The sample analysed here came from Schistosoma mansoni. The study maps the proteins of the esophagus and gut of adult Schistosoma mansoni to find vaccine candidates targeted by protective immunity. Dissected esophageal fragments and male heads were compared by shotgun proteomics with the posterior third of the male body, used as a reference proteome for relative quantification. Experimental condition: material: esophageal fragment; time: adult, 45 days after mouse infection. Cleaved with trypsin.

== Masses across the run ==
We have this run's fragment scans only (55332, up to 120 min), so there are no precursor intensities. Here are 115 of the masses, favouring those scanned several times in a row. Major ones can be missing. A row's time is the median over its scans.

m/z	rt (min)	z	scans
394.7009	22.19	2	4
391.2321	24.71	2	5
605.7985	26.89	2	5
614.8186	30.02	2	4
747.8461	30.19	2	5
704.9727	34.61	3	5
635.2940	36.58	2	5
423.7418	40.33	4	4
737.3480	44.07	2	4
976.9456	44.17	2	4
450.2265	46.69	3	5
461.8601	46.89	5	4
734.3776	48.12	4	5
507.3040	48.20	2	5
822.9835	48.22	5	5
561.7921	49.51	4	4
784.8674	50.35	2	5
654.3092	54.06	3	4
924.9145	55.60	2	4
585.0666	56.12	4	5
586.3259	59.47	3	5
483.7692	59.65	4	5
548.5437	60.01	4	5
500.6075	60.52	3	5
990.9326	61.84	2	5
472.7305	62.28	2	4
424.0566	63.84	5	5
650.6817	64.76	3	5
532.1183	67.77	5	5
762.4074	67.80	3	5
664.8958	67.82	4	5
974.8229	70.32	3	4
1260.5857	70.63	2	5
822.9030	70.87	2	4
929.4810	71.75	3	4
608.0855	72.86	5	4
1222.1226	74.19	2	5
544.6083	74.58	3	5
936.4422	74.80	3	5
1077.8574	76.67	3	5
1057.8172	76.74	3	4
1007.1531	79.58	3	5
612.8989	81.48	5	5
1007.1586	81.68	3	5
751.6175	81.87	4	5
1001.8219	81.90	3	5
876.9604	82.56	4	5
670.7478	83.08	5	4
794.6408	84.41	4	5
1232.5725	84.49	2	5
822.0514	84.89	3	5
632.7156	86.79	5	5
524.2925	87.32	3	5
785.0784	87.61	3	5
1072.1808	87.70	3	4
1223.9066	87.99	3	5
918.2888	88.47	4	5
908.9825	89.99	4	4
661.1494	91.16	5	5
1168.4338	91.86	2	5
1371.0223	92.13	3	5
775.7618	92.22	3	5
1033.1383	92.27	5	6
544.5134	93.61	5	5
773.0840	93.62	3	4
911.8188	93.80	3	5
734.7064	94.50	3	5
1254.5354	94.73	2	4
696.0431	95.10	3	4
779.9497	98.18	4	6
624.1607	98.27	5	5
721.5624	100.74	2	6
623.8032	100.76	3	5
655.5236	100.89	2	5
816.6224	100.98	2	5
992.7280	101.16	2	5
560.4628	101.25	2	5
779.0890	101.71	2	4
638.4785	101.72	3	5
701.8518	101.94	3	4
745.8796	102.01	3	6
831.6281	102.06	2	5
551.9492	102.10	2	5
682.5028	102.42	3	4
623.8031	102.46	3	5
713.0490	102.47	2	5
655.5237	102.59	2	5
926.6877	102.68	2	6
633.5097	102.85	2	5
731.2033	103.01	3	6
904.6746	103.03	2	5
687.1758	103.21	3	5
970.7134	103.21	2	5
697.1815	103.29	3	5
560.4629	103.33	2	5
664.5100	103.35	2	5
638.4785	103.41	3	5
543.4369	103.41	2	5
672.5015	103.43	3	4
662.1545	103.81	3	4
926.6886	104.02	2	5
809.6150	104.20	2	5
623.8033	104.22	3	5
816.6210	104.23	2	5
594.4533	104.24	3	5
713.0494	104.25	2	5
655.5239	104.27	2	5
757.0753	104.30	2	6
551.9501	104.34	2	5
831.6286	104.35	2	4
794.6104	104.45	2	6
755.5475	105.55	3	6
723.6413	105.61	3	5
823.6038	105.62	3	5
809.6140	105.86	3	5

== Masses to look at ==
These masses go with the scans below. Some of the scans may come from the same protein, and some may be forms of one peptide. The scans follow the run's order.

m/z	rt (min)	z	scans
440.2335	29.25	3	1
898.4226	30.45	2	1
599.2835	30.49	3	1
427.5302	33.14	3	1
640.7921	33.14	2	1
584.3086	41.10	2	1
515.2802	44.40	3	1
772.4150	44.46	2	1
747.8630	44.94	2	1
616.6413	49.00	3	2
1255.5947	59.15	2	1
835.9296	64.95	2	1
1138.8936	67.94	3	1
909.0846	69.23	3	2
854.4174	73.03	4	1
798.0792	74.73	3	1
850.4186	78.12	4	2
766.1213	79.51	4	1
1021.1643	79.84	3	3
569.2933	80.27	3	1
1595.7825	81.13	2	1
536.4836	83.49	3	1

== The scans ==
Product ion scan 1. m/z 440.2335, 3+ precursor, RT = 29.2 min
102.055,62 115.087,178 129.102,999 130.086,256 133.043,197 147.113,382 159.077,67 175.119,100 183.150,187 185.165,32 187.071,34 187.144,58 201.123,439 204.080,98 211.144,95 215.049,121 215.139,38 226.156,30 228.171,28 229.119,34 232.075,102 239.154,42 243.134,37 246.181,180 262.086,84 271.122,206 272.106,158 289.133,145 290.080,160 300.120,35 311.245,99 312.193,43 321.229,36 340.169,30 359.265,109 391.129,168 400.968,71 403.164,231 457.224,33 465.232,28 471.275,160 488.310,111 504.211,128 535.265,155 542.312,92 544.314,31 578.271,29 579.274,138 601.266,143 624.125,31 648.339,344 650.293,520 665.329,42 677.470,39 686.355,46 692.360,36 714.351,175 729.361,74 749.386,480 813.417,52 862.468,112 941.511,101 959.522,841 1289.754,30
Rank 1: AC[+57.0215]KPITC[+57.0215]EIVK, probability 99%
Protein: ATP-dependent 6-phosphofructokinase (PFK, Q27778)
What each peak is: 147.113: y(1)+, 246.181: y(2)+, 359.265: y(3)+, 488.310: y(4)+, 648.339: y(5)+, 749.386: y(6)+, 862.468: y(7)+, 959.522: y(8)+, 544.314: y(9)++, 232.075: b(2)+, 457.224: b(4)+, 129.102: y(1)-H2O+, 130.086: y(1)-NH3+, 228.171: y(2)-H2O+, 941.511: y(8)-H2O+, 204.080: a(2)+, 312.193: int(PIT), 391.129: int(TC[+57.0215]E), 403.164: int(C[+57.0215]EI), 504.211: int(ITC[+57.0215]E), 601.266: int(PITC[+57.0215]E), 714.351: int(PITC[+57.0215]EI), 102.055: imm. E, 133.043: imm. C(cam)

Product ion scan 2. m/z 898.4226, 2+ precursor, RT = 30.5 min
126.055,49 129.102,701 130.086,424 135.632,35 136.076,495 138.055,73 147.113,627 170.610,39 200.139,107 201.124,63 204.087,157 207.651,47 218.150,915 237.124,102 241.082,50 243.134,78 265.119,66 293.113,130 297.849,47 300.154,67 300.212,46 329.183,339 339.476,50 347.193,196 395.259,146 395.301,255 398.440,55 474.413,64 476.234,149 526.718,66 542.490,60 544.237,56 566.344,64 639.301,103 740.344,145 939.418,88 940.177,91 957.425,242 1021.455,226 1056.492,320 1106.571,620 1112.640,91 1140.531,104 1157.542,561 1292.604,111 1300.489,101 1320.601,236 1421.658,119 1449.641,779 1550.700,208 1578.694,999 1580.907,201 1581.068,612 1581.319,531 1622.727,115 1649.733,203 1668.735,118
Rank 1: ADLEEQRDVTYEEAK, probability 99%
Protein: Ras-related protein Rab-14 (C4PY91)
What each peak is: 147.113: y(1)+, 218.150: y(2)+, 347.193: y(3)+, 476.234: y(4)+, 639.301: y(5)+, 740.344: y(6)+, 300.154: b(3)+, 957.425: b(8)+, 1056.492: b(9)+, 1157.542: b(10)+, 1320.601: b(11)+, 1449.641: b(12)+, 1578.694: b(13)+, 1649.733: b(14)+, 129.102: y(1)-H2O+, 130.086: y(1)-NH3+, 200.139: y(2)-H2O+, 201.124: y(2)-NH3+, 329.183: y(3)-H2O+, 939.418: b(8)-H2O+, 1140.531: b(10)-NH3+, 1292.604: a(11)+, 1421.658: a(12)+, 1550.700: a(13)+, 237.124: int(TY-CO), 243.134: int(LE), 265.119: int(TY), 293.113: int(YE), 136.076: imm. Y

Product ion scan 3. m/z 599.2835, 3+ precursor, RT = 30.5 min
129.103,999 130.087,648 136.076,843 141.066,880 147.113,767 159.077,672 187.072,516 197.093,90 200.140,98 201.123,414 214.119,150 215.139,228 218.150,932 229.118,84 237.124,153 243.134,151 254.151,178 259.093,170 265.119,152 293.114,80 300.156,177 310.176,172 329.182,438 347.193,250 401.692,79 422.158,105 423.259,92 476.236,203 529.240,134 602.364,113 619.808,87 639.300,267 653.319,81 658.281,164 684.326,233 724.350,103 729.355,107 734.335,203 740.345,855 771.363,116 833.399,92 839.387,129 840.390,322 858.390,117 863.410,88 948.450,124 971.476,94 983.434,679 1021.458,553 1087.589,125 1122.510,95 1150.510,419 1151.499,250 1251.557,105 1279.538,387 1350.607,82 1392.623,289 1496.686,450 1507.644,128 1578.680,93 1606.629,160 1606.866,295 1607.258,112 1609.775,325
Same neutral mass as scan 2, at another charge and at about the same time. Shared peaks include scan 2's b(3)+, b(13)+, y(1)+, y(2)+, y(3)+, y(4)+, y(5)+ and y(6)+.
Rank 1: ADLEEQRDVTYEEAK, probability 99%
Protein: Ras-related protein Rab-14 (C4PY91)
What each peak is: 147.113: y(1)+, 218.150: y(2)+, 347.193: y(3)+, 476.236: y(4)+, 639.300: y(5)+, 740.345: y(6)+, 619.808: y(10)++, 684.326: y(11)++, 1496.686: y(12)+, 1609.775: y(13)+, 187.072: b(2)+, 300.156: b(3)+, 1578.680: b(13)+, 129.103: y(1)-H2O+, 130.087: y(1)-NH3+, 200.140: y(2)-H2O+, 201.123: y(2)-NH3+, 329.182: y(3)-H2O+, 159.077: a(2)+, 215.139: int(LE-CO), 229.118: int(DL), 237.124: int(TY-CO), 243.134: int(LE), 259.093: int(EE), 265.119: int(TY), 293.114: int(YE), 422.158: int(YEE), 529.240: int(EQRD), 136.076: imm. Y

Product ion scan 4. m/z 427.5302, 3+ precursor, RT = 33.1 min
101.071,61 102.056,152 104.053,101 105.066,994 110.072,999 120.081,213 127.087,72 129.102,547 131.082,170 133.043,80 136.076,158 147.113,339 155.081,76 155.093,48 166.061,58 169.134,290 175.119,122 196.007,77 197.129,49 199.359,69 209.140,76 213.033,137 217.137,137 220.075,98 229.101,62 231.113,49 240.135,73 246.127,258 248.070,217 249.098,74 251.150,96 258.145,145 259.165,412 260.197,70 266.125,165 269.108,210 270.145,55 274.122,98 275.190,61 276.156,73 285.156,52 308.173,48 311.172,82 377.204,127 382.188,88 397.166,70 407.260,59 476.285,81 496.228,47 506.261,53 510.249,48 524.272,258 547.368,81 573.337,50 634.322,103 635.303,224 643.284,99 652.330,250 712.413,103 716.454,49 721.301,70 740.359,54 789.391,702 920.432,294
Rank 1: SC[+57.0215]LMHQFTEK, probability 99%
Protein: Ras-related protein Rab-14 (C4PY91)
What each peak is: 147.113: y(1)+, 276.156: y(2)+, 377.204: y(3)+, 524.272: y(4)+, 652.330: y(5)+, 789.391: y(6)+, 920.432: y(7)+, 248.070: b(2)+, 129.102: y(1)-H2O+, 258.145: y(2)-H2O+, 506.261: y(4)-H2O+, 634.322: y(5)-H2O+, 635.303: y(5)-NH3+, 220.075: a(2)+, 246.127: int(C[+57.0215]L-CO), 266.125: int(HQ), 269.108: int(MH), 274.122: int(C[+57.0215]L), 382.188: int(LMH), 397.166: int(MHQ), 510.249: int(LMHQ), 101.071: imm. Q, 102.056: imm. E, 104.053: imm. M, 110.072: imm. H, 120.081: imm. F, 133.043: imm. C(cam)

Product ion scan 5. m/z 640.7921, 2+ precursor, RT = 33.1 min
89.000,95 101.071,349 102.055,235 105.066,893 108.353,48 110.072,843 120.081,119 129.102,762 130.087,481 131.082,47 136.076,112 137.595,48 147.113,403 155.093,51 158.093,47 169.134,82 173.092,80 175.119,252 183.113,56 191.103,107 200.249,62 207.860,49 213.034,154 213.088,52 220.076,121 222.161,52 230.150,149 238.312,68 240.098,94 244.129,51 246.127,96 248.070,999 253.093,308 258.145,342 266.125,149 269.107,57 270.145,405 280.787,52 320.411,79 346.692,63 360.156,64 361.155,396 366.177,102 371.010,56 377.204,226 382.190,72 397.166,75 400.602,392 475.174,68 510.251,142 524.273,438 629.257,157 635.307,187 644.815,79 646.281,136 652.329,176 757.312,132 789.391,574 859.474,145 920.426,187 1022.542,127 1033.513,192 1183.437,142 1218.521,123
The same neutral mass as scan 4, at another charge and at about the same time. Shared peaks include scan 4's b(2)+, y(1)+, y(3)+, y(4)+, y(5)+, y(6)+ and y(7)+.
Rank 1: SC[+57.0215]LMHQFTEK, probability 99%
Protein: Ras-related protein Rab-14 (C4PY91)
What each peak is: 147.113: y(1)+, 377.204: y(3)+, 524.273: y(4)+, 652.329: y(5)+, 789.391: y(6)+, 920.426: y(7)+, 1033.513: y(8)+, 248.070: b(2)+, 361.155: b(3)+, 629.257: b(5)+, 757.312: b(6)+, 129.102: y(1)-H2O+, 130.087: y(1)-NH3+, 258.145: y(2)-H2O+, 635.307: y(5)-NH3+, 220.076: a(2)+, 266.125: int(HQ), 269.107: int(MH), 382.190: int(LMH), 397.166: int(MHQ), 510.251: int(LMHQ), 101.071: imm. Q, 102.055: imm. E, 110.072: imm. H, 120.081: imm. F

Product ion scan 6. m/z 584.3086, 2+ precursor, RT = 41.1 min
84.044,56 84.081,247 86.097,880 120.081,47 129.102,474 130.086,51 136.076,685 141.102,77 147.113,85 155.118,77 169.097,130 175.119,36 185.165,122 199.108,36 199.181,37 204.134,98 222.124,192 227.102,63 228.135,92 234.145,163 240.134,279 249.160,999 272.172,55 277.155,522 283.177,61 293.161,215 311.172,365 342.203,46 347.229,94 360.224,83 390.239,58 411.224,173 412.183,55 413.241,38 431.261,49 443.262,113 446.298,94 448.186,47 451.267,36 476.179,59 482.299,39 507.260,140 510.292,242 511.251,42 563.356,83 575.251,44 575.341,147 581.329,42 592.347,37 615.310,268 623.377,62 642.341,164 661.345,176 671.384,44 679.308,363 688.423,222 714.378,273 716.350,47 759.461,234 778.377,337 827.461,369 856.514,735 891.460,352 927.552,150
Rank 1: YIIVGDM[+15.9949]GVGK, probability 99%
Protein: Ras-related protein Rab-14 (C4PY91)
What each peak is: 147.113: y(1)+, 204.134: y(2)+, 360.224: y(4)+, 507.260: y(5)+, 679.308: y(7)+, 778.377: y(8)+, 891.460: y(9)+, 277.155: b(2)+, 390.239: b(3)+, 129.102: y(1)-H2O+, 130.086: y(1)-NH3+, 443.262: y(5)-CH4SO+, 615.310: y(7)-CH4SO+, 714.378: y(8)-CH4SO+, 827.461: y(9)-CH4SO+, 249.160: a(2)+, 84.081: imm. K-NH3, 86.097: imm. L/I, 136.076: imm. Y

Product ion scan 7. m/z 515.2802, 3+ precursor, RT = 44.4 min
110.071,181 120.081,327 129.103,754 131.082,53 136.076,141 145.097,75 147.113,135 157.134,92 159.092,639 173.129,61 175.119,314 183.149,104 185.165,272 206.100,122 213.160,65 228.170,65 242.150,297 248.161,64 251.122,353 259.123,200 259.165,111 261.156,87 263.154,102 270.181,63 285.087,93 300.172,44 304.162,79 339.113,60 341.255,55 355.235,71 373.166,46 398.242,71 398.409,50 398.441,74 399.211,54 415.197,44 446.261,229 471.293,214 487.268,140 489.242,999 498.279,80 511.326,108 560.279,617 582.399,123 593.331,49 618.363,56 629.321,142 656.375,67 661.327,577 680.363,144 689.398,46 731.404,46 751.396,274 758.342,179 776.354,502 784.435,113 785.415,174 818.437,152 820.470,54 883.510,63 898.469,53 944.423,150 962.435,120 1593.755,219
Rank 1: VKIQIWDTAGQER, probability 50%; else VKLQIWDTAGQER, probability 50%
Leucine and isoleucine cannot be told apart here.
Protein: Ras-related protein Rab-14 (C4PY91)
What each peak is for the leading candidate: 175.119: y(1)+, 304.162: y(2)+, 489.242: y(4)+, 560.279: y(5)+, 661.327: y(6)+, 776.354: y(7)+, 962.435: y(8)+, 228.170: b(2)+, 341.255: b(3)+, 582.399: b(5)+, 883.510: b(7)+, 415.197: y(3)-NH3+, 758.342: y(7)-H2O+, 944.423: y(8)-H2O+, 242.150: int(IQ), 300.172: int(IW), 355.235: int(IQI), 159.092: imm. W
Likely also present: LVEAFPINK, charge 2, m/z 515.80; its peaks: 147.113: y(1)+, 213.160: b(2)+, 261.156: y(2)+, 471.293: y(4)+, 618.363: y(5)+, 689.398: y(6)+, 818.437: y(7)+

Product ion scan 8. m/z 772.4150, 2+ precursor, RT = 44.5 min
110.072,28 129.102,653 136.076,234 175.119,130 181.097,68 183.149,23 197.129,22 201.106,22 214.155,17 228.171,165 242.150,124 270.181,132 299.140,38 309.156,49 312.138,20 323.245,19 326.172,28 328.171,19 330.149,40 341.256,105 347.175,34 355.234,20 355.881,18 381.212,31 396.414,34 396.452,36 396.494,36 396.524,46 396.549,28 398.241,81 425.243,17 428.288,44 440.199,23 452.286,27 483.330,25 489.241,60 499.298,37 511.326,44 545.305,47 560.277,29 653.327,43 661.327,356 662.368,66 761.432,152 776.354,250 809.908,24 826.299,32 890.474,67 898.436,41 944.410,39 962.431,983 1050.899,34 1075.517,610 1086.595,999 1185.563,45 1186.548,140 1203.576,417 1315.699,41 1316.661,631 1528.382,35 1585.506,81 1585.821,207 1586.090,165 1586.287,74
Rank 1: VKIQIWDTAGQER, probability 50%; else VKLQIWDTAGQER, probability 50%
Leucine and isoleucine cannot be told apart here.
Protein: Ras-related protein Rab-14 (C4PY91)
What each peak is for the leading candidate: 175.119: y(1)+, 489.241: y(4)+, 560.277: y(5)+, 661.327: y(6)+, 776.354: y(7)+, 962.431: y(8)+, 1075.517: y(9)+, 1203.576: y(10)+, 1316.661: y(11)+, 228.171: b(2)+, 341.256: b(3)+, 1185.563: y(10)-H2O+, 1186.548: y(10)-NH3+, 323.245: b(3)-H2O+, 452.286: b(4)-NH3+, 214.155: int(IQ-CO), 242.150: int(IQ), 355.234: int(IQI), 483.330: int(KIQI)

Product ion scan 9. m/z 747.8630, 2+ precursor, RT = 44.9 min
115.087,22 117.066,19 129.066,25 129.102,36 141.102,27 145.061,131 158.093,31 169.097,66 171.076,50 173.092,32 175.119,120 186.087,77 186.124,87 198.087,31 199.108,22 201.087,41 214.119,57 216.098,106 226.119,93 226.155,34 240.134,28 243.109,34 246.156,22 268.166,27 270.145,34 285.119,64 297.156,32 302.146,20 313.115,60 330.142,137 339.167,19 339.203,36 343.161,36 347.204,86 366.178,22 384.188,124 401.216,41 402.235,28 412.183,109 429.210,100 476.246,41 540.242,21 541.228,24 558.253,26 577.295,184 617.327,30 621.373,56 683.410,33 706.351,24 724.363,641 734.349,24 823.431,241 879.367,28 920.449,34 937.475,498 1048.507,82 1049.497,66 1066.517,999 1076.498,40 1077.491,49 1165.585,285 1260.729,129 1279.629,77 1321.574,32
Rank 1: SGANVENVFTETAR, probability 99%
Protein: Ras-related protein Rab-14 (C4PY91)
What each peak is: 175.119: y(1)+, 246.156: y(2)+, 347.204: y(3)+, 476.246: y(4)+, 577.295: y(5)+, 724.363: y(6)+, 823.431: y(7)+, 937.475: y(8)+, 1066.517: y(9)+, 1165.585: y(10)+, 1279.629: y(11)+, 145.061: b(2)+, 216.098: b(3)+, 330.142: b(4)+, 429.210: b(5)+, 558.253: b(6)+, 158.093: y(1)-NH3+, 706.351: y(6)-H2O+, 920.449: y(8)-NH3+, 1048.507: y(9)-H2O+, 1049.497: y(9)-NH3+, 198.087: b(3)-H2O+, 313.115: b(4)-NH3+, 412.183: b(5)-NH3+, 540.242: b(6)-H2O+, 541.228: b(6)-NH3+, 117.066: a(2)+, 302.146: a(4)+, 401.216: a(5)+, 129.066: int(GA), 173.092: int(TA), 186.087: int(AN), 186.124: int(NV-CO), 214.119: int(NV), 243.109: int(GAN), 343.161: int(NVE)

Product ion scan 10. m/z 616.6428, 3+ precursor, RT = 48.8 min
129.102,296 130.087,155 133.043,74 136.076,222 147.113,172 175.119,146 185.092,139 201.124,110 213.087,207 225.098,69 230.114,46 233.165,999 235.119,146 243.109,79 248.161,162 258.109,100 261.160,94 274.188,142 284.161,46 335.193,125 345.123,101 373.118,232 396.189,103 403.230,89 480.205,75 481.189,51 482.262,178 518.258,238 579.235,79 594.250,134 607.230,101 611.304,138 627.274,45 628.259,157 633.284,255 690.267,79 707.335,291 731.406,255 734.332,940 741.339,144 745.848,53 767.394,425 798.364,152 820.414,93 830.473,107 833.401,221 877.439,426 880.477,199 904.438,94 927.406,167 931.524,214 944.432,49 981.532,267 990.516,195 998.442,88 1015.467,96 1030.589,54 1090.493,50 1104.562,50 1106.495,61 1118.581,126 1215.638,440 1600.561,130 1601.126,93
Rank 1: FIPDC[+57.0215]PHTIGVEFSTK, probability 90%
Protein: Ras-related protein Rab-14 (C4PY91)
What each peak is: 147.113: y(1)+, 248.161: y(2)+, 335.193: y(3)+, 482.262: y(4)+, 611.304: y(5)+, 767.394: y(7)+, 880.477: y(8)+, 981.532: y(9)+, 1118.581: y(10)+, 1215.638: y(11)+, 745.848: y(13)++, 261.160: b(2)+, 129.102: y(1)-H2O+, 130.087: y(1)-NH3+, 233.165: a(2)+, 373.118: int(PDC[+57.0215]), 607.230: int(PDC[+57.0215]PH), 133.043: imm. C(cam)
Likely also present: QTMHFLGEAVTDDEVR, charge 3, m/z 616.63; its peaks: 175.119: y(1)+, 230.114: b(2)+, 274.188: y(2)+, 403.230: y(3)+, 518.258: y(4)+, 633.284: y(5)+, 734.332: y(6)+, 833.401: y(7)+, 904.438: y(8)+, 944.432: b(8)+, 1015.467: b(9)+

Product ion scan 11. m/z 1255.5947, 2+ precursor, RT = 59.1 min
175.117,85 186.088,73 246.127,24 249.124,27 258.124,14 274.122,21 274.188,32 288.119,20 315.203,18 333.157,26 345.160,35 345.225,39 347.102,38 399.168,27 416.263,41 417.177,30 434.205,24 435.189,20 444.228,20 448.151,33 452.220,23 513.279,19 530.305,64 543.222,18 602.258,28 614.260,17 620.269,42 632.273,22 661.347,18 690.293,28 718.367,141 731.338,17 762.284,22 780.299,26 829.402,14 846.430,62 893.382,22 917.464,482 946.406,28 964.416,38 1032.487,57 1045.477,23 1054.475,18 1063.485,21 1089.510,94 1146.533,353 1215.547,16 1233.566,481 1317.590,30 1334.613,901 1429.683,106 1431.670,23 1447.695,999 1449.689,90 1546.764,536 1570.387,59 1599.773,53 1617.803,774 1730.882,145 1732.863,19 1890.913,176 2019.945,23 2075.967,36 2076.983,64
Rank 1: GQFTGEC[+57.0215]IAVLTSGGDAQGMNAAVR, probability 99%
Protein: ATP-dependent 6-phosphofructokinase (PFK, Q27778)
What each peak is: 175.117: y(1)+, 274.188: y(2)+, 345.225: y(3)+, 416.263: y(4)+, 530.305: y(5)+, 661.347: y(6)+, 718.367: y(7)+, 846.430: y(8)+, 917.464: y(9)+, 1032.487: y(10)+, 1089.510: y(11)+, 1146.533: y(12)+, 1233.566: y(13)+, 1334.613: y(14)+, 1447.695: y(15)+, 1546.764: y(16)+, 1617.803: y(17)+, 1730.882: y(18)+, 1890.913: y(19)+, 2019.945: y(20)+, 2076.983: y(21)+, 186.088: b(2)+, 333.157: b(3)+, 434.205: b(4)+, 620.269: b(6)+, 780.299: b(7)+, 893.382: b(8)+, 964.416: b(9)+, 1063.485: b(10)+, 513.279: y(5)-NH3+, 829.402: y(8)-NH3+, 1215.547: y(13)-H2O+, 1317.590: y(14)-NH3+, 1429.683: y(15)-H2O+, 417.177: b(4)-NH3+, 602.258: b(6)-H2O+, 762.284: b(7)-H2O+, 946.406: b(9)-H2O+, 1045.477: b(10)-H2O+, 246.127: int(C[+57.0215]I-CO), 249.124: int(FT), 274.122: int(C[+57.0215]I), 288.119: int(TGE), 345.160: int(C[+57.0215]IA), 347.102: int(GEC[+57.0215]), 435.189: int(FTGE), 444.228: int(C[+57.0215]IAV), 448.151: int(TGEC[+57.0215])

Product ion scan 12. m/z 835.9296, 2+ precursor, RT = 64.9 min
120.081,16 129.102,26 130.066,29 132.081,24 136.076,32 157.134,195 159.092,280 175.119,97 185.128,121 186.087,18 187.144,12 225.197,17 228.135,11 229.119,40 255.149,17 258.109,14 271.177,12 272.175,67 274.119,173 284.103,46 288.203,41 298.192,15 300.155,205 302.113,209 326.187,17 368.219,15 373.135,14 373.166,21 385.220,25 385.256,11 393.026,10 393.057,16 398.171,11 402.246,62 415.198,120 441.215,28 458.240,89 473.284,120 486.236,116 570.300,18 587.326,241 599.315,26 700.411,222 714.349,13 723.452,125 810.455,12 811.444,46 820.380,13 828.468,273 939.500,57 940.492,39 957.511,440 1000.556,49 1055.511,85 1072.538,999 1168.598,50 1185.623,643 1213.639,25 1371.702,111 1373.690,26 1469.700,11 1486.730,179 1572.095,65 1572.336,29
Rank 1: AIDWLDEQINANIR, probability 99%
Protein: a variant or close relative of ATP-dependent 6-phosphofructokinase (PFK, Q27778)
What each peak is: 175.119: y(1)+, 288.203: y(2)+, 402.246: y(3)+, 473.284: y(4)+, 587.326: y(5)+, 700.411: y(6)+, 828.468: y(7)+, 957.511: y(8)+, 1072.538: y(9)+, 1185.623: y(10)+, 1371.702: y(11)+, 1486.730: y(12)+, 185.128: b(2)+, 300.155: b(3)+, 486.236: b(4)+, 599.315: b(5)+, 714.349: b(6)+, 271.177: y(2)-NH3+, 385.220: y(3)-NH3+, 570.300: y(5)-NH3+, 811.444: y(7)-NH3+, 939.500: y(8)-H2O+, 940.492: y(8)-NH3+, 1055.511: y(9)-NH3+, 1168.598: y(10)-NH3+, 1469.700: y(12)-NH3+, 157.134: a(2)+, 458.240: a(4)+, 186.087: int(NA), 228.135: int(IN), 229.119: int(ID), 258.109: int(EQ), 274.119: int(DW-CO), 302.113: int(DW), 373.135: int(DEQ), 415.198: int(IDW), 159.092: imm. W

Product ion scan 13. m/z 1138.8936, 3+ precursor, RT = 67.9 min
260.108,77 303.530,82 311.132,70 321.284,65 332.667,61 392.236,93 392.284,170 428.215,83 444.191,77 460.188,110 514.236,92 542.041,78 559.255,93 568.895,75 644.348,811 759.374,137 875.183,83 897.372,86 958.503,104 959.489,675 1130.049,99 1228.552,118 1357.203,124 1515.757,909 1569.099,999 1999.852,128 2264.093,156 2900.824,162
Rank 1: MGAEAVLALM[+15.9949]DADRDPNLPSC[+57.0215]VISLDGNQAVR, probability 60%
Protein: ATP-dependent 6-phosphofructokinase (PFK, Q27778), if the peptide is right
What each peak is: 644.348: y(6)+, 759.374: y(7)+, 959.489: y(9)+, 1515.757: y(14)+, 260.108: b(3)+, 460.188: b(5)+, 559.255: b(6)+, 428.215: y(8)-NH3++, 444.191: int(PSC[+57.0215]V)

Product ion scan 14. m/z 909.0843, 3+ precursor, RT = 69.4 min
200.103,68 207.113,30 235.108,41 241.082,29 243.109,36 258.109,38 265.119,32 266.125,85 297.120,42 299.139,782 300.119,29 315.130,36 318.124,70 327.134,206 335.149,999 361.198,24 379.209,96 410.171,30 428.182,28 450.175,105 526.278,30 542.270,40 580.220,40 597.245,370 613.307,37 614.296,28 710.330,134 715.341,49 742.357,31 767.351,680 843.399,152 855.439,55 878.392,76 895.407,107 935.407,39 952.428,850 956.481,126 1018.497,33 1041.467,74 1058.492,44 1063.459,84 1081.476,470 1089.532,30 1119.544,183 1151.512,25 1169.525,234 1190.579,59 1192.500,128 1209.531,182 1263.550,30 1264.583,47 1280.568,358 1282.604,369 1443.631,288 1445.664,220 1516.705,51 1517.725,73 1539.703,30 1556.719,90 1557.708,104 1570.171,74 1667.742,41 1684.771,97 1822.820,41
Rank 1: YYTSEFIHQLYAQEGQGIFDC[+57.0215]R, probability 99%
Protein: a variant or close relative of ATP-dependent 6-phosphofructokinase (PFK, Q27778)
What each peak is: 335.149: y(2)+, 450.175: y(3)+, 597.245: y(4)+, 710.330: y(5)+, 767.351: y(6)+, 895.407: y(7)+, 952.428: y(8)+, 1081.476: y(9)+, 1209.531: y(10)+, 1280.568: y(11)+, 1443.631: y(12)+, 1556.719: y(13)+, 1684.771: y(14)+, 327.134: b(2)+, 428.182: b(3)+, 1041.467: b(8)+, 1169.525: b(9)+, 1282.604: b(10)+, 1445.664: b(11)+, 1516.705: b(12)+, 318.124: y(2)-NH3+, 580.220: y(4)-NH3+, 935.407: y(8)-NH3+, 1063.459: y(9)-H2O+, 1192.500: y(10)-NH3+, 1263.550: y(11)-NH3+, 1667.742: y(14)-NH3+, 410.171: b(3)-H2O+, 1151.512: b(9)-H2O+, 299.139: a(2)+, 200.103: int(AQ), 207.113: int(YA-CO), 235.108: int(YA), 243.109: int(GQG), 258.109: int(QE), 265.119: int(YT), 266.125: int(HQ), 297.120: int(QEG-H2O), 315.130: int(QEG), 379.209: int(IHQ), 526.278: int(FIHQ), 542.270: int(HQLY)

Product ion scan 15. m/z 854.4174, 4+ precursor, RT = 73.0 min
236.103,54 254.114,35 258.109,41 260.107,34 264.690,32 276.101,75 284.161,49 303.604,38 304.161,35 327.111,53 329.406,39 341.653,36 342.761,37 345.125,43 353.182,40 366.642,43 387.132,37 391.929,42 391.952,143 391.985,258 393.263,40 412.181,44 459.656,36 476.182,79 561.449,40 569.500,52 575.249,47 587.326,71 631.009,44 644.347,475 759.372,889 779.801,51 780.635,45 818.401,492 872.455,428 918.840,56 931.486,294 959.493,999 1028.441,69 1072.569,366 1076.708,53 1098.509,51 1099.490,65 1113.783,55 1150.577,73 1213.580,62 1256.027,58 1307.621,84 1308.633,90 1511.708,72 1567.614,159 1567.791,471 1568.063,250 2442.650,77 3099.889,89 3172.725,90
Rank 1: M[+15.9949]GAEAVLALMDADRDPNLPSC[+57.0215]VISLDGNQAVR, probability 90%
Protein: ATP-dependent 6-phosphofructokinase (PFK, Q27778)
What each peak is: 587.326: y(5)+, 644.347: y(6)+, 959.493: y(9)+, 1072.569: y(10)+, 276.101: b(3)+, 476.182: b(5)+, 575.249: b(6)+, 759.372: b(8)+, 872.455: b(9)+, 387.132: b(4)-H2O+, 412.181: b(5)-CH4SO+, 1511.708: b(15)-CH4SO+, 258.109: int(GAE), 260.107: int(C[+57.0215]V), 327.111: int(PSC[+57.0215]-H2O), 345.125: int(PSC[+57.0215])

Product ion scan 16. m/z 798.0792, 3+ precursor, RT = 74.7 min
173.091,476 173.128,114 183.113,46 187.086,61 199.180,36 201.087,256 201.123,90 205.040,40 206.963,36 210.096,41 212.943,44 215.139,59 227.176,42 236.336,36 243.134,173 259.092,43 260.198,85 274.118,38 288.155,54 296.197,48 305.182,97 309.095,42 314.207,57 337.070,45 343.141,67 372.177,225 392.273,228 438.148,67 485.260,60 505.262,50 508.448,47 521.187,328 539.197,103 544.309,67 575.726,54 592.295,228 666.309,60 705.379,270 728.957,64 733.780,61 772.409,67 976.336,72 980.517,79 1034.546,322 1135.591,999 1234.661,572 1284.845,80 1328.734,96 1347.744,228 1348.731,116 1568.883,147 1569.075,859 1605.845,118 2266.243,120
Rank 1: AEWSSLLEELVTSNKISAESAK, probability 90%
Protein: ATP-dependent 6-phosphofructokinase (PFK, Q27778)
What each peak is: 305.182: y(3)+, 505.262: y(5)+, 592.295: y(6)+, 705.379: y(7)+, 1034.546: y(10)+, 1135.591: y(11)+, 1234.661: y(12)+, 1347.744: y(13)+, 1605.845: y(15)+, 201.087: b(2)+, 201.123: y(2)-NH3+, 288.155: y(3)-NH3+, 173.091: a(2)+, 199.180: int(LL-CO), 215.139: int(LE-CO), 227.176: int(LL), 243.134: int(LE), 259.092: int(EE), 274.118: int(WS), 296.197: int(SLL-H2O), 314.207: int(SLL), 372.177: int(LEE), 485.260: int(LLEE)

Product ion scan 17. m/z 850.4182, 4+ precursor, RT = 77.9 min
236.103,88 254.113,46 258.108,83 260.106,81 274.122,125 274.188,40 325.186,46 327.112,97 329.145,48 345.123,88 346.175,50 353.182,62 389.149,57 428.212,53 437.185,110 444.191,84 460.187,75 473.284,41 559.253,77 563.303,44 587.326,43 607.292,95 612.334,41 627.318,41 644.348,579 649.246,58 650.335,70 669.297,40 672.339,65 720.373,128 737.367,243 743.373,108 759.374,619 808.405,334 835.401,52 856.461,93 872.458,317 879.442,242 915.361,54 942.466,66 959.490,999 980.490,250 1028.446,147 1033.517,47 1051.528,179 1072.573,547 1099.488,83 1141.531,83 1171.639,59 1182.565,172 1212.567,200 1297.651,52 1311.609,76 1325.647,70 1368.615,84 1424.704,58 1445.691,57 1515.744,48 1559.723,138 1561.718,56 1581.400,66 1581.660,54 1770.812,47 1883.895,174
Relative to scan 15, the neutral mass is about 16.00 Da lighter. The peaks in common include that scan's y(5)+, y(6)+, y(9)+ and y(10)+. Moved by the same mass: that scan's b(3)+ to 260.106, b(5)+ to 460.187, b(6)+ to 559.253, b(8)+ to 743.373, b(9)+ to 856.461.
Rank 1: MGAEAVLALMDADRDPNLPSC[+57.0215]VISLDGNQAVR, probability 99%
Protein: ATP-dependent 6-phosphofructokinase (PFK, Q27778)
What each peak is: 274.188: y(2)+, 473.284: y(4)+, 587.326: y(5)+, 644.348: y(6)+, 759.374: y(7)+, 872.458: y(8)+, 959.490: y(9)+, 1072.573: y(10)+, 1171.639: y(11)+, 1515.744: y(14)+, 980.490: y(27)+++, 260.106: b(3)+, 389.149: b(4)+, 460.187: b(5)+, 559.253: b(6)+, 672.339: b(7)+, 743.373: b(8)+, 856.461: b(9)+, 1559.723: b(15)+, 1770.812: b(17)+, 1883.895: b(18)+, 627.318: y(6)-NH3+, 258.108: int(GAE), 325.186: int(PNL), 327.112: int(PSC[+57.0215]-H2O), 329.145: int(GAEA), 345.123: int(PSC[+57.0215]), 444.191: int(PSC[+57.0215]V), 669.297: int(PNLPSC[+57.0215])
Likely also present: LC[+57.0215]YVALDFEQEMATAASSSSLEK, charge 3, m/z 850.73; its peaks: 274.122: b(2)+, 437.185: b(3)+, 563.303: y(5)+, 607.292: b(5)+, 650.335: y(6)+, 720.373: b(6)+, 737.367: y(7)+, 808.405: y(8)+, 835.401: b(7)+, 879.442: y(9)+, 1051.528: y(11)+, 1182.565: y(12)+, 1311.609: y(13)+, 1368.615: b(11)+

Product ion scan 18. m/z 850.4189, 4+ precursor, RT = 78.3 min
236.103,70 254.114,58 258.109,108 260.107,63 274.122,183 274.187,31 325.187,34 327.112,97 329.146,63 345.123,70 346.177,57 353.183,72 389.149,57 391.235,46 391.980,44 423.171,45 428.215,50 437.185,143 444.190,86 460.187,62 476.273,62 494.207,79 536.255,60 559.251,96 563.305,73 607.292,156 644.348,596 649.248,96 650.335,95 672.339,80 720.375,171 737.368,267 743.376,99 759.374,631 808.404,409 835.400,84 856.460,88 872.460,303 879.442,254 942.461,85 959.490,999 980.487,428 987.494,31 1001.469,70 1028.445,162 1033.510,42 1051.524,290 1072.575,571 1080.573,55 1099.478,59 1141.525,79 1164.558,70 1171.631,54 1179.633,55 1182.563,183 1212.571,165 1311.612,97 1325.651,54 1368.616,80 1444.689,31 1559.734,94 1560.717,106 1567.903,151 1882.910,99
Same precursor as scan 17 and at about the same time. The peaks in common include scan 17's y(2)+, y(6)+, y(7)+, y(8)+, y(9)+, y(10)+, y(11)+ and y(27)+++.
Rank 1: MGAEAVLALMDADRDPNLPSC[+57.0215]VISLDGNQAVR, probability 99%
Protein: ATP-dependent 6-phosphofructokinase (PFK, Q27778)
What each peak is: 274.187: y(2)+, 644.348: y(6)+, 759.374: y(7)+, 872.460: y(8)+, 959.490: y(9)+, 1072.575: y(10)+, 1171.631: y(11)+, 980.487: y(27)+++, 260.107: b(3)+, 389.149: b(4)+, 460.187: b(5)+, 559.251: b(6)+, 672.339: b(7)+, 743.376: b(8)+, 856.460: b(9)+, 987.494: b(10)+, 1444.689: b(14)+, 1559.734: b(15)+, 942.461: b(18)++, 428.215: y(8)-NH3++, 258.109: int(GAE), 325.187: int(PNL), 327.112: int(PSC[+57.0215]-H2O), 329.146: int(GAEA), 345.123: int(PSC[+57.0215]), 444.190: int(PSC[+57.0215]V)
Likely also present: LC[+57.0215]YVALDFEQEMATAASSSSLEK, charge 3, m/z 850.73; its peaks: 274.122: b(2)+, 437.185: b(3)+, 476.273: y(4)+, 536.255: b(4)+, 563.305: y(5)+, 607.292: b(5)+, 650.335: y(6)+, 720.375: b(6)+, 737.368: y(7)+, 808.404: y(8)+, 835.400: b(7)+, 879.442: y(9)+, 1051.524: y(11)+, 1182.563: y(12)+, 1311.612: y(13)+, 1368.616: b(11)+

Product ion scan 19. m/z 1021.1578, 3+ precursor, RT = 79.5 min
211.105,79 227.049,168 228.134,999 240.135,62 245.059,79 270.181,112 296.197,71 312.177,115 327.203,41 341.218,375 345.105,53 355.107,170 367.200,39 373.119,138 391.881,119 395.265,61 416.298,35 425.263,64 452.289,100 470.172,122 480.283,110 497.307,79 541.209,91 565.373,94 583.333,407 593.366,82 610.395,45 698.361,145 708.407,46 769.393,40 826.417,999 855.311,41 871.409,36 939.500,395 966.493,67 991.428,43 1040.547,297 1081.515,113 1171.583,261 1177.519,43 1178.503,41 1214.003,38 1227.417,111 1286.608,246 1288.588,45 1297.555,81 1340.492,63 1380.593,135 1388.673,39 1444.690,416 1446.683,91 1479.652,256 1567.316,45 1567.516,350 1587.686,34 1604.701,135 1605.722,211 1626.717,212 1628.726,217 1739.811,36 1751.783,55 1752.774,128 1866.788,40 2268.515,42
Rank 1: LNIVGLVGSIDNDFC[+57.0215]GTDMTIGADSALHR, probability 90%
Protein: ATP-dependent 6-phosphofructokinase (PFK, Q27778)
What each peak is: 312.177: y(2)+, 425.263: y(3)+, 583.333: y(5)+, 698.361: y(6)+, 769.393: y(7)+, 826.417: y(8)+, 939.500: y(9)+, 1040.547: y(10)+, 1171.583: y(11)+, 1286.608: y(12)+, 1444.690: y(14)+, 1604.701: y(15)+, 1751.783: y(16)+, 1866.788: y(17)+, 228.134: b(2)+, 341.218: b(3)+, 497.307: b(5)+, 610.395: b(6)+, 1587.686: y(15)-NH3+, 211.105: b(2)-NH3+, 480.283: b(5)-NH3+, 593.366: b(6)-NH3+, 270.181: int(IVG), 327.203: int(NIV), 345.105: int(DND)

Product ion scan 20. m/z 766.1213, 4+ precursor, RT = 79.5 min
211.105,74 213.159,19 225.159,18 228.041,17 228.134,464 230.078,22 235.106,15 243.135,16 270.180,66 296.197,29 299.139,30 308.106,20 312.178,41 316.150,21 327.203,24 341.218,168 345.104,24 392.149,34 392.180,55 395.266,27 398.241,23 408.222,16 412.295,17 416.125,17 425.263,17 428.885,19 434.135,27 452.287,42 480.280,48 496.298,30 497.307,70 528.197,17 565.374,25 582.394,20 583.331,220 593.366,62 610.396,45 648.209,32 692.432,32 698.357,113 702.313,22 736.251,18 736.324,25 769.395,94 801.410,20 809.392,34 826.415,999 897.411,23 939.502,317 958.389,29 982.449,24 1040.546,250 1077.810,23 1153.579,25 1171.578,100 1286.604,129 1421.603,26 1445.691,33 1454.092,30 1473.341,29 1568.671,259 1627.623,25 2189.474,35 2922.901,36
The same neutral mass as scan 19, at another charge and at about the same time. The peaks in common include that scan's y(5)+, y(6)+, y(7)+, y(8)+, y(9)+, y(10)+, y(11)+ and y(12)+.
Rank 1: LNIVGLVGSIDNDFC[+57.0215]GTDMTIGADSALHR, probability 98%
Protein: ATP-dependent 6-phosphofructokinase (PFK, Q27778)
What each peak is: 312.178: y(2)+, 425.263: y(3)+, 496.298: y(4)+, 583.331: y(5)+, 698.357: y(6)+, 769.395: y(7)+, 826.415: y(8)+, 939.502: y(9)+, 1040.546: y(10)+, 1171.578: y(11)+, 1286.604: y(12)+, 228.134: b(2)+, 341.218: b(3)+, 497.307: b(5)+, 610.396: b(6)+, 809.392: y(8)-NH3+, 1153.579: y(11)-H2O+, 211.105: b(2)-NH3+, 480.280: b(5)-NH3+, 593.366: b(6)-NH3+, 692.432: b(7)-NH3+, 582.394: a(6)+, 213.159: int(IV), 230.078: int(DN), 270.180: int(IVG), 308.106: int(FC[+57.0215]), 316.150: int(SID), 327.203: int(NIV), 345.104: int(DND), 434.135: int(C[+57.0215]GTD)

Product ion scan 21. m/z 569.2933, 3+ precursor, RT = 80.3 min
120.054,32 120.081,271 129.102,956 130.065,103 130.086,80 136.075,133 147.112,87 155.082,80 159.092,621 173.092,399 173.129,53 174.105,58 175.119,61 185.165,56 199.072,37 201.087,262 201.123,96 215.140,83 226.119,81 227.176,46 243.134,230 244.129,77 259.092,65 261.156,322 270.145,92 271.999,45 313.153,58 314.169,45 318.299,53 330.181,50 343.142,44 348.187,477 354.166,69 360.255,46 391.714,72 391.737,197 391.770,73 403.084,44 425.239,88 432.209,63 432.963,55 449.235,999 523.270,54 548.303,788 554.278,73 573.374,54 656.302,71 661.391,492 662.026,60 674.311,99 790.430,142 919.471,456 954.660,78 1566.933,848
Compared with scan 16, the neutral mass is about 686.36 Da lighter. Recurring here: scan 16's b(2)+. Moved by the same mass: scan 16's y(10)+ to 348.187 (y(3)+ here), y(11)+ to 449.235 (y(4)+ here), y(12)+ to 548.303 (y(5)+ here), y(13)+ to 661.391 (y(6)+ here), y(15)+ to 919.471 (y(8)+ here).
Rank 1: AEWSSLLEELVTSNK, probability 99%
Protein: ATP-dependent 6-phosphofructokinase (PFK, Q27778)
What each peak is: 147.112: y(1)+, 261.156: y(2)+, 348.187: y(3)+, 449.235: y(4)+, 548.303: y(5)+, 661.391: y(6)+, 790.430: y(7)+, 919.471: y(8)+, 201.087: b(2)+, 674.311: b(6)+, 129.102: y(1)-H2O+, 130.086: y(1)-NH3+, 244.129: y(2)-NH3+, 432.209: y(4)-NH3+, 656.302: b(6)-H2O+, 173.092: a(2)+, 173.129: int(SL-CO), 201.123: int(SL), 215.140: int(LE-CO), 227.176: int(LL), 243.134: int(LE), 259.092: int(EE), 159.092: imm. W

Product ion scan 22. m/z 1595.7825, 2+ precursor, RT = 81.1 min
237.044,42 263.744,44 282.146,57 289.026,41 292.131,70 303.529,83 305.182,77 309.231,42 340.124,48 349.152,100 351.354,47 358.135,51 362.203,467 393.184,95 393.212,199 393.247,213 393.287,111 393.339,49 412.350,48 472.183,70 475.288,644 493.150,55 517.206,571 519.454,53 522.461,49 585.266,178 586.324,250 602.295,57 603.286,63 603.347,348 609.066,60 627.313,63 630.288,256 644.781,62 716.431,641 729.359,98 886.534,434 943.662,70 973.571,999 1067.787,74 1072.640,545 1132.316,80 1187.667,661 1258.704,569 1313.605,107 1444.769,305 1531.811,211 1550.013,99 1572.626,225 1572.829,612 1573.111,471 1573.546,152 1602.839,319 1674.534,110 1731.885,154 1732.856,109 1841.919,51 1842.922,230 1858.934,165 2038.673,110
Rank 1: EGYQGLVDGGQNIQEASWADVSGILQLGGTK, probability 90%
Protein: ATP-dependent 6-phosphofructokinase (PFK, Q27778)
What each peak is: 305.182: y(3)+, 362.203: y(4)+, 475.288: y(5)+, 603.347: y(6)+, 716.431: y(7)+, 886.534: y(9)+, 973.571: y(10)+, 1072.640: y(11)+, 1187.667: y(12)+, 1258.704: y(13)+, 1444.769: y(14)+, 1531.811: y(15)+, 1602.839: y(16)+, 1731.885: y(17)+, 586.324: y(6)-NH3+, 1841.919: y(18)-H2O+, 1842.922: y(18)-NH3+, 517.206: b(5)-H2O+, 630.288: b(6)-H2O+, 729.359: b(7)-H2O+, 1313.605: b(13)-H2O+, 292.131: int(YQ), 349.152: int(GYQ), 358.135: int(DGGQ)

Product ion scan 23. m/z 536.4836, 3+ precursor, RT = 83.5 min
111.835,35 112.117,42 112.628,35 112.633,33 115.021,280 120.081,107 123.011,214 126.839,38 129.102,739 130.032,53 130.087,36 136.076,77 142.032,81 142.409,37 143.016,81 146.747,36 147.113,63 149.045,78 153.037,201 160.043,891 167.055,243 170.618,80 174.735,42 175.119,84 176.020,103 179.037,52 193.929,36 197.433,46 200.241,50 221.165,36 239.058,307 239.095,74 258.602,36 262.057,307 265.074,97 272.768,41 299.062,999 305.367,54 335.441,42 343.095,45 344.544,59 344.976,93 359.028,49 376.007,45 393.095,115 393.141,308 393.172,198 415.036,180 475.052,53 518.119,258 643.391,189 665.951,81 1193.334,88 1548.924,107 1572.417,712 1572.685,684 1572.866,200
Rank 1: unidentified

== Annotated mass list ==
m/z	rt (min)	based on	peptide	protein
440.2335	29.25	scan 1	AC[+57.0215]KPITC[+57.0215]EIVK	PFK
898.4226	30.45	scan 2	ADLEEQRDVTYEEAK	Ras-related protein Rab-14 (C4PY91)
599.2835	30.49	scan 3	ADLEEQRDVTYEEAK	Ras-related protein Rab-14 (C4PY91)
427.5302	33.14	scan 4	SC[+57.0215]LMHQFTEK	Ras-related protein Rab-14 (C4PY91)
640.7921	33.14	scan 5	SC[+57.0215]LMHQFTEK	Ras-related protein Rab-14 (C4PY91)
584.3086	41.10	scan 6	YIIVGDM[+15.9949]GVGK	Ras-related protein Rab-14 (C4PY91)
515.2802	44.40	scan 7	VKIQIWDTAGQER (I or L uncertain)	Ras-related protein Rab-14 (C4PY91)
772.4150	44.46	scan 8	VKIQIWDTAGQER (I or L uncertain)	Ras-related protein Rab-14 (C4PY91)
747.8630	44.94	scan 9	SGANVENVFTETAR	Ras-related protein Rab-14 (C4PY91)
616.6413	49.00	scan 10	FIPDC[+57.0215]PHTIGVEFSTK	Ras-related protein Rab-14 (C4PY91)
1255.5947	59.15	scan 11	GQFTGEC[+57.0215]IAVLTSGGDAQGMNAAVR	PFK
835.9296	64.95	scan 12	AIDWLDEQINANIR	a variant or close relative of PFK
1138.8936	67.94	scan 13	MGAEAVLALM[+15.9949]DADRDPNLPSC[+57.0215]VISLDGNQAVR (uncertain)	PFK, if the peptide is right
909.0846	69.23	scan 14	YYTSEFIHQLYAQEGQGIFDC[+57.0215]R	a variant or close relative of PFK
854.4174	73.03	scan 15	M[+15.9949]GAEAVLALMDADRDPNLPSC[+57.0215]VISLDGNQAVR	PFK
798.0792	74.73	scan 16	AEWSSLLEELVTSNKISAESAK	PFK
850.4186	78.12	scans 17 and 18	MGAEAVLALMDADRDPNLPSC[+57.0215]VISLDGNQAVR	PFK
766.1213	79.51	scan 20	LNIVGLVGSIDNDFC[+57.0215]GTDMTIGADSALHR	PFK
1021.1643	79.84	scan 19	LNIVGLVGSIDNDFC[+57.0215]GTDMTIGADSALHR	PFK
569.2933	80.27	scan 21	AEWSSLLEELVTSNK	PFK
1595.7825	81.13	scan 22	EGYQGLVDGGQNIQEASWADVSGILQLGGTK	PFK
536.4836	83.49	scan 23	unlabelled	-

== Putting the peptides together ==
- Scans 1, 11, 12, 14, 15, 16, 17, 18, 19, 20, 21 and 22: 9 peptides of ATP-dependent 6-phosphofructokinase (PFK, Q27778) or of its close relatives. Scan 13 may belong here too.
- Scans 2, 3, 4, 5, 6, 7, 8, 9 and 10: 6 peptides of Ras-related protein Rab-14 (C4PY91). These scans cover residues 15-35, 37-52, 61-73, 127-141 and 158-171 of its 225 residues.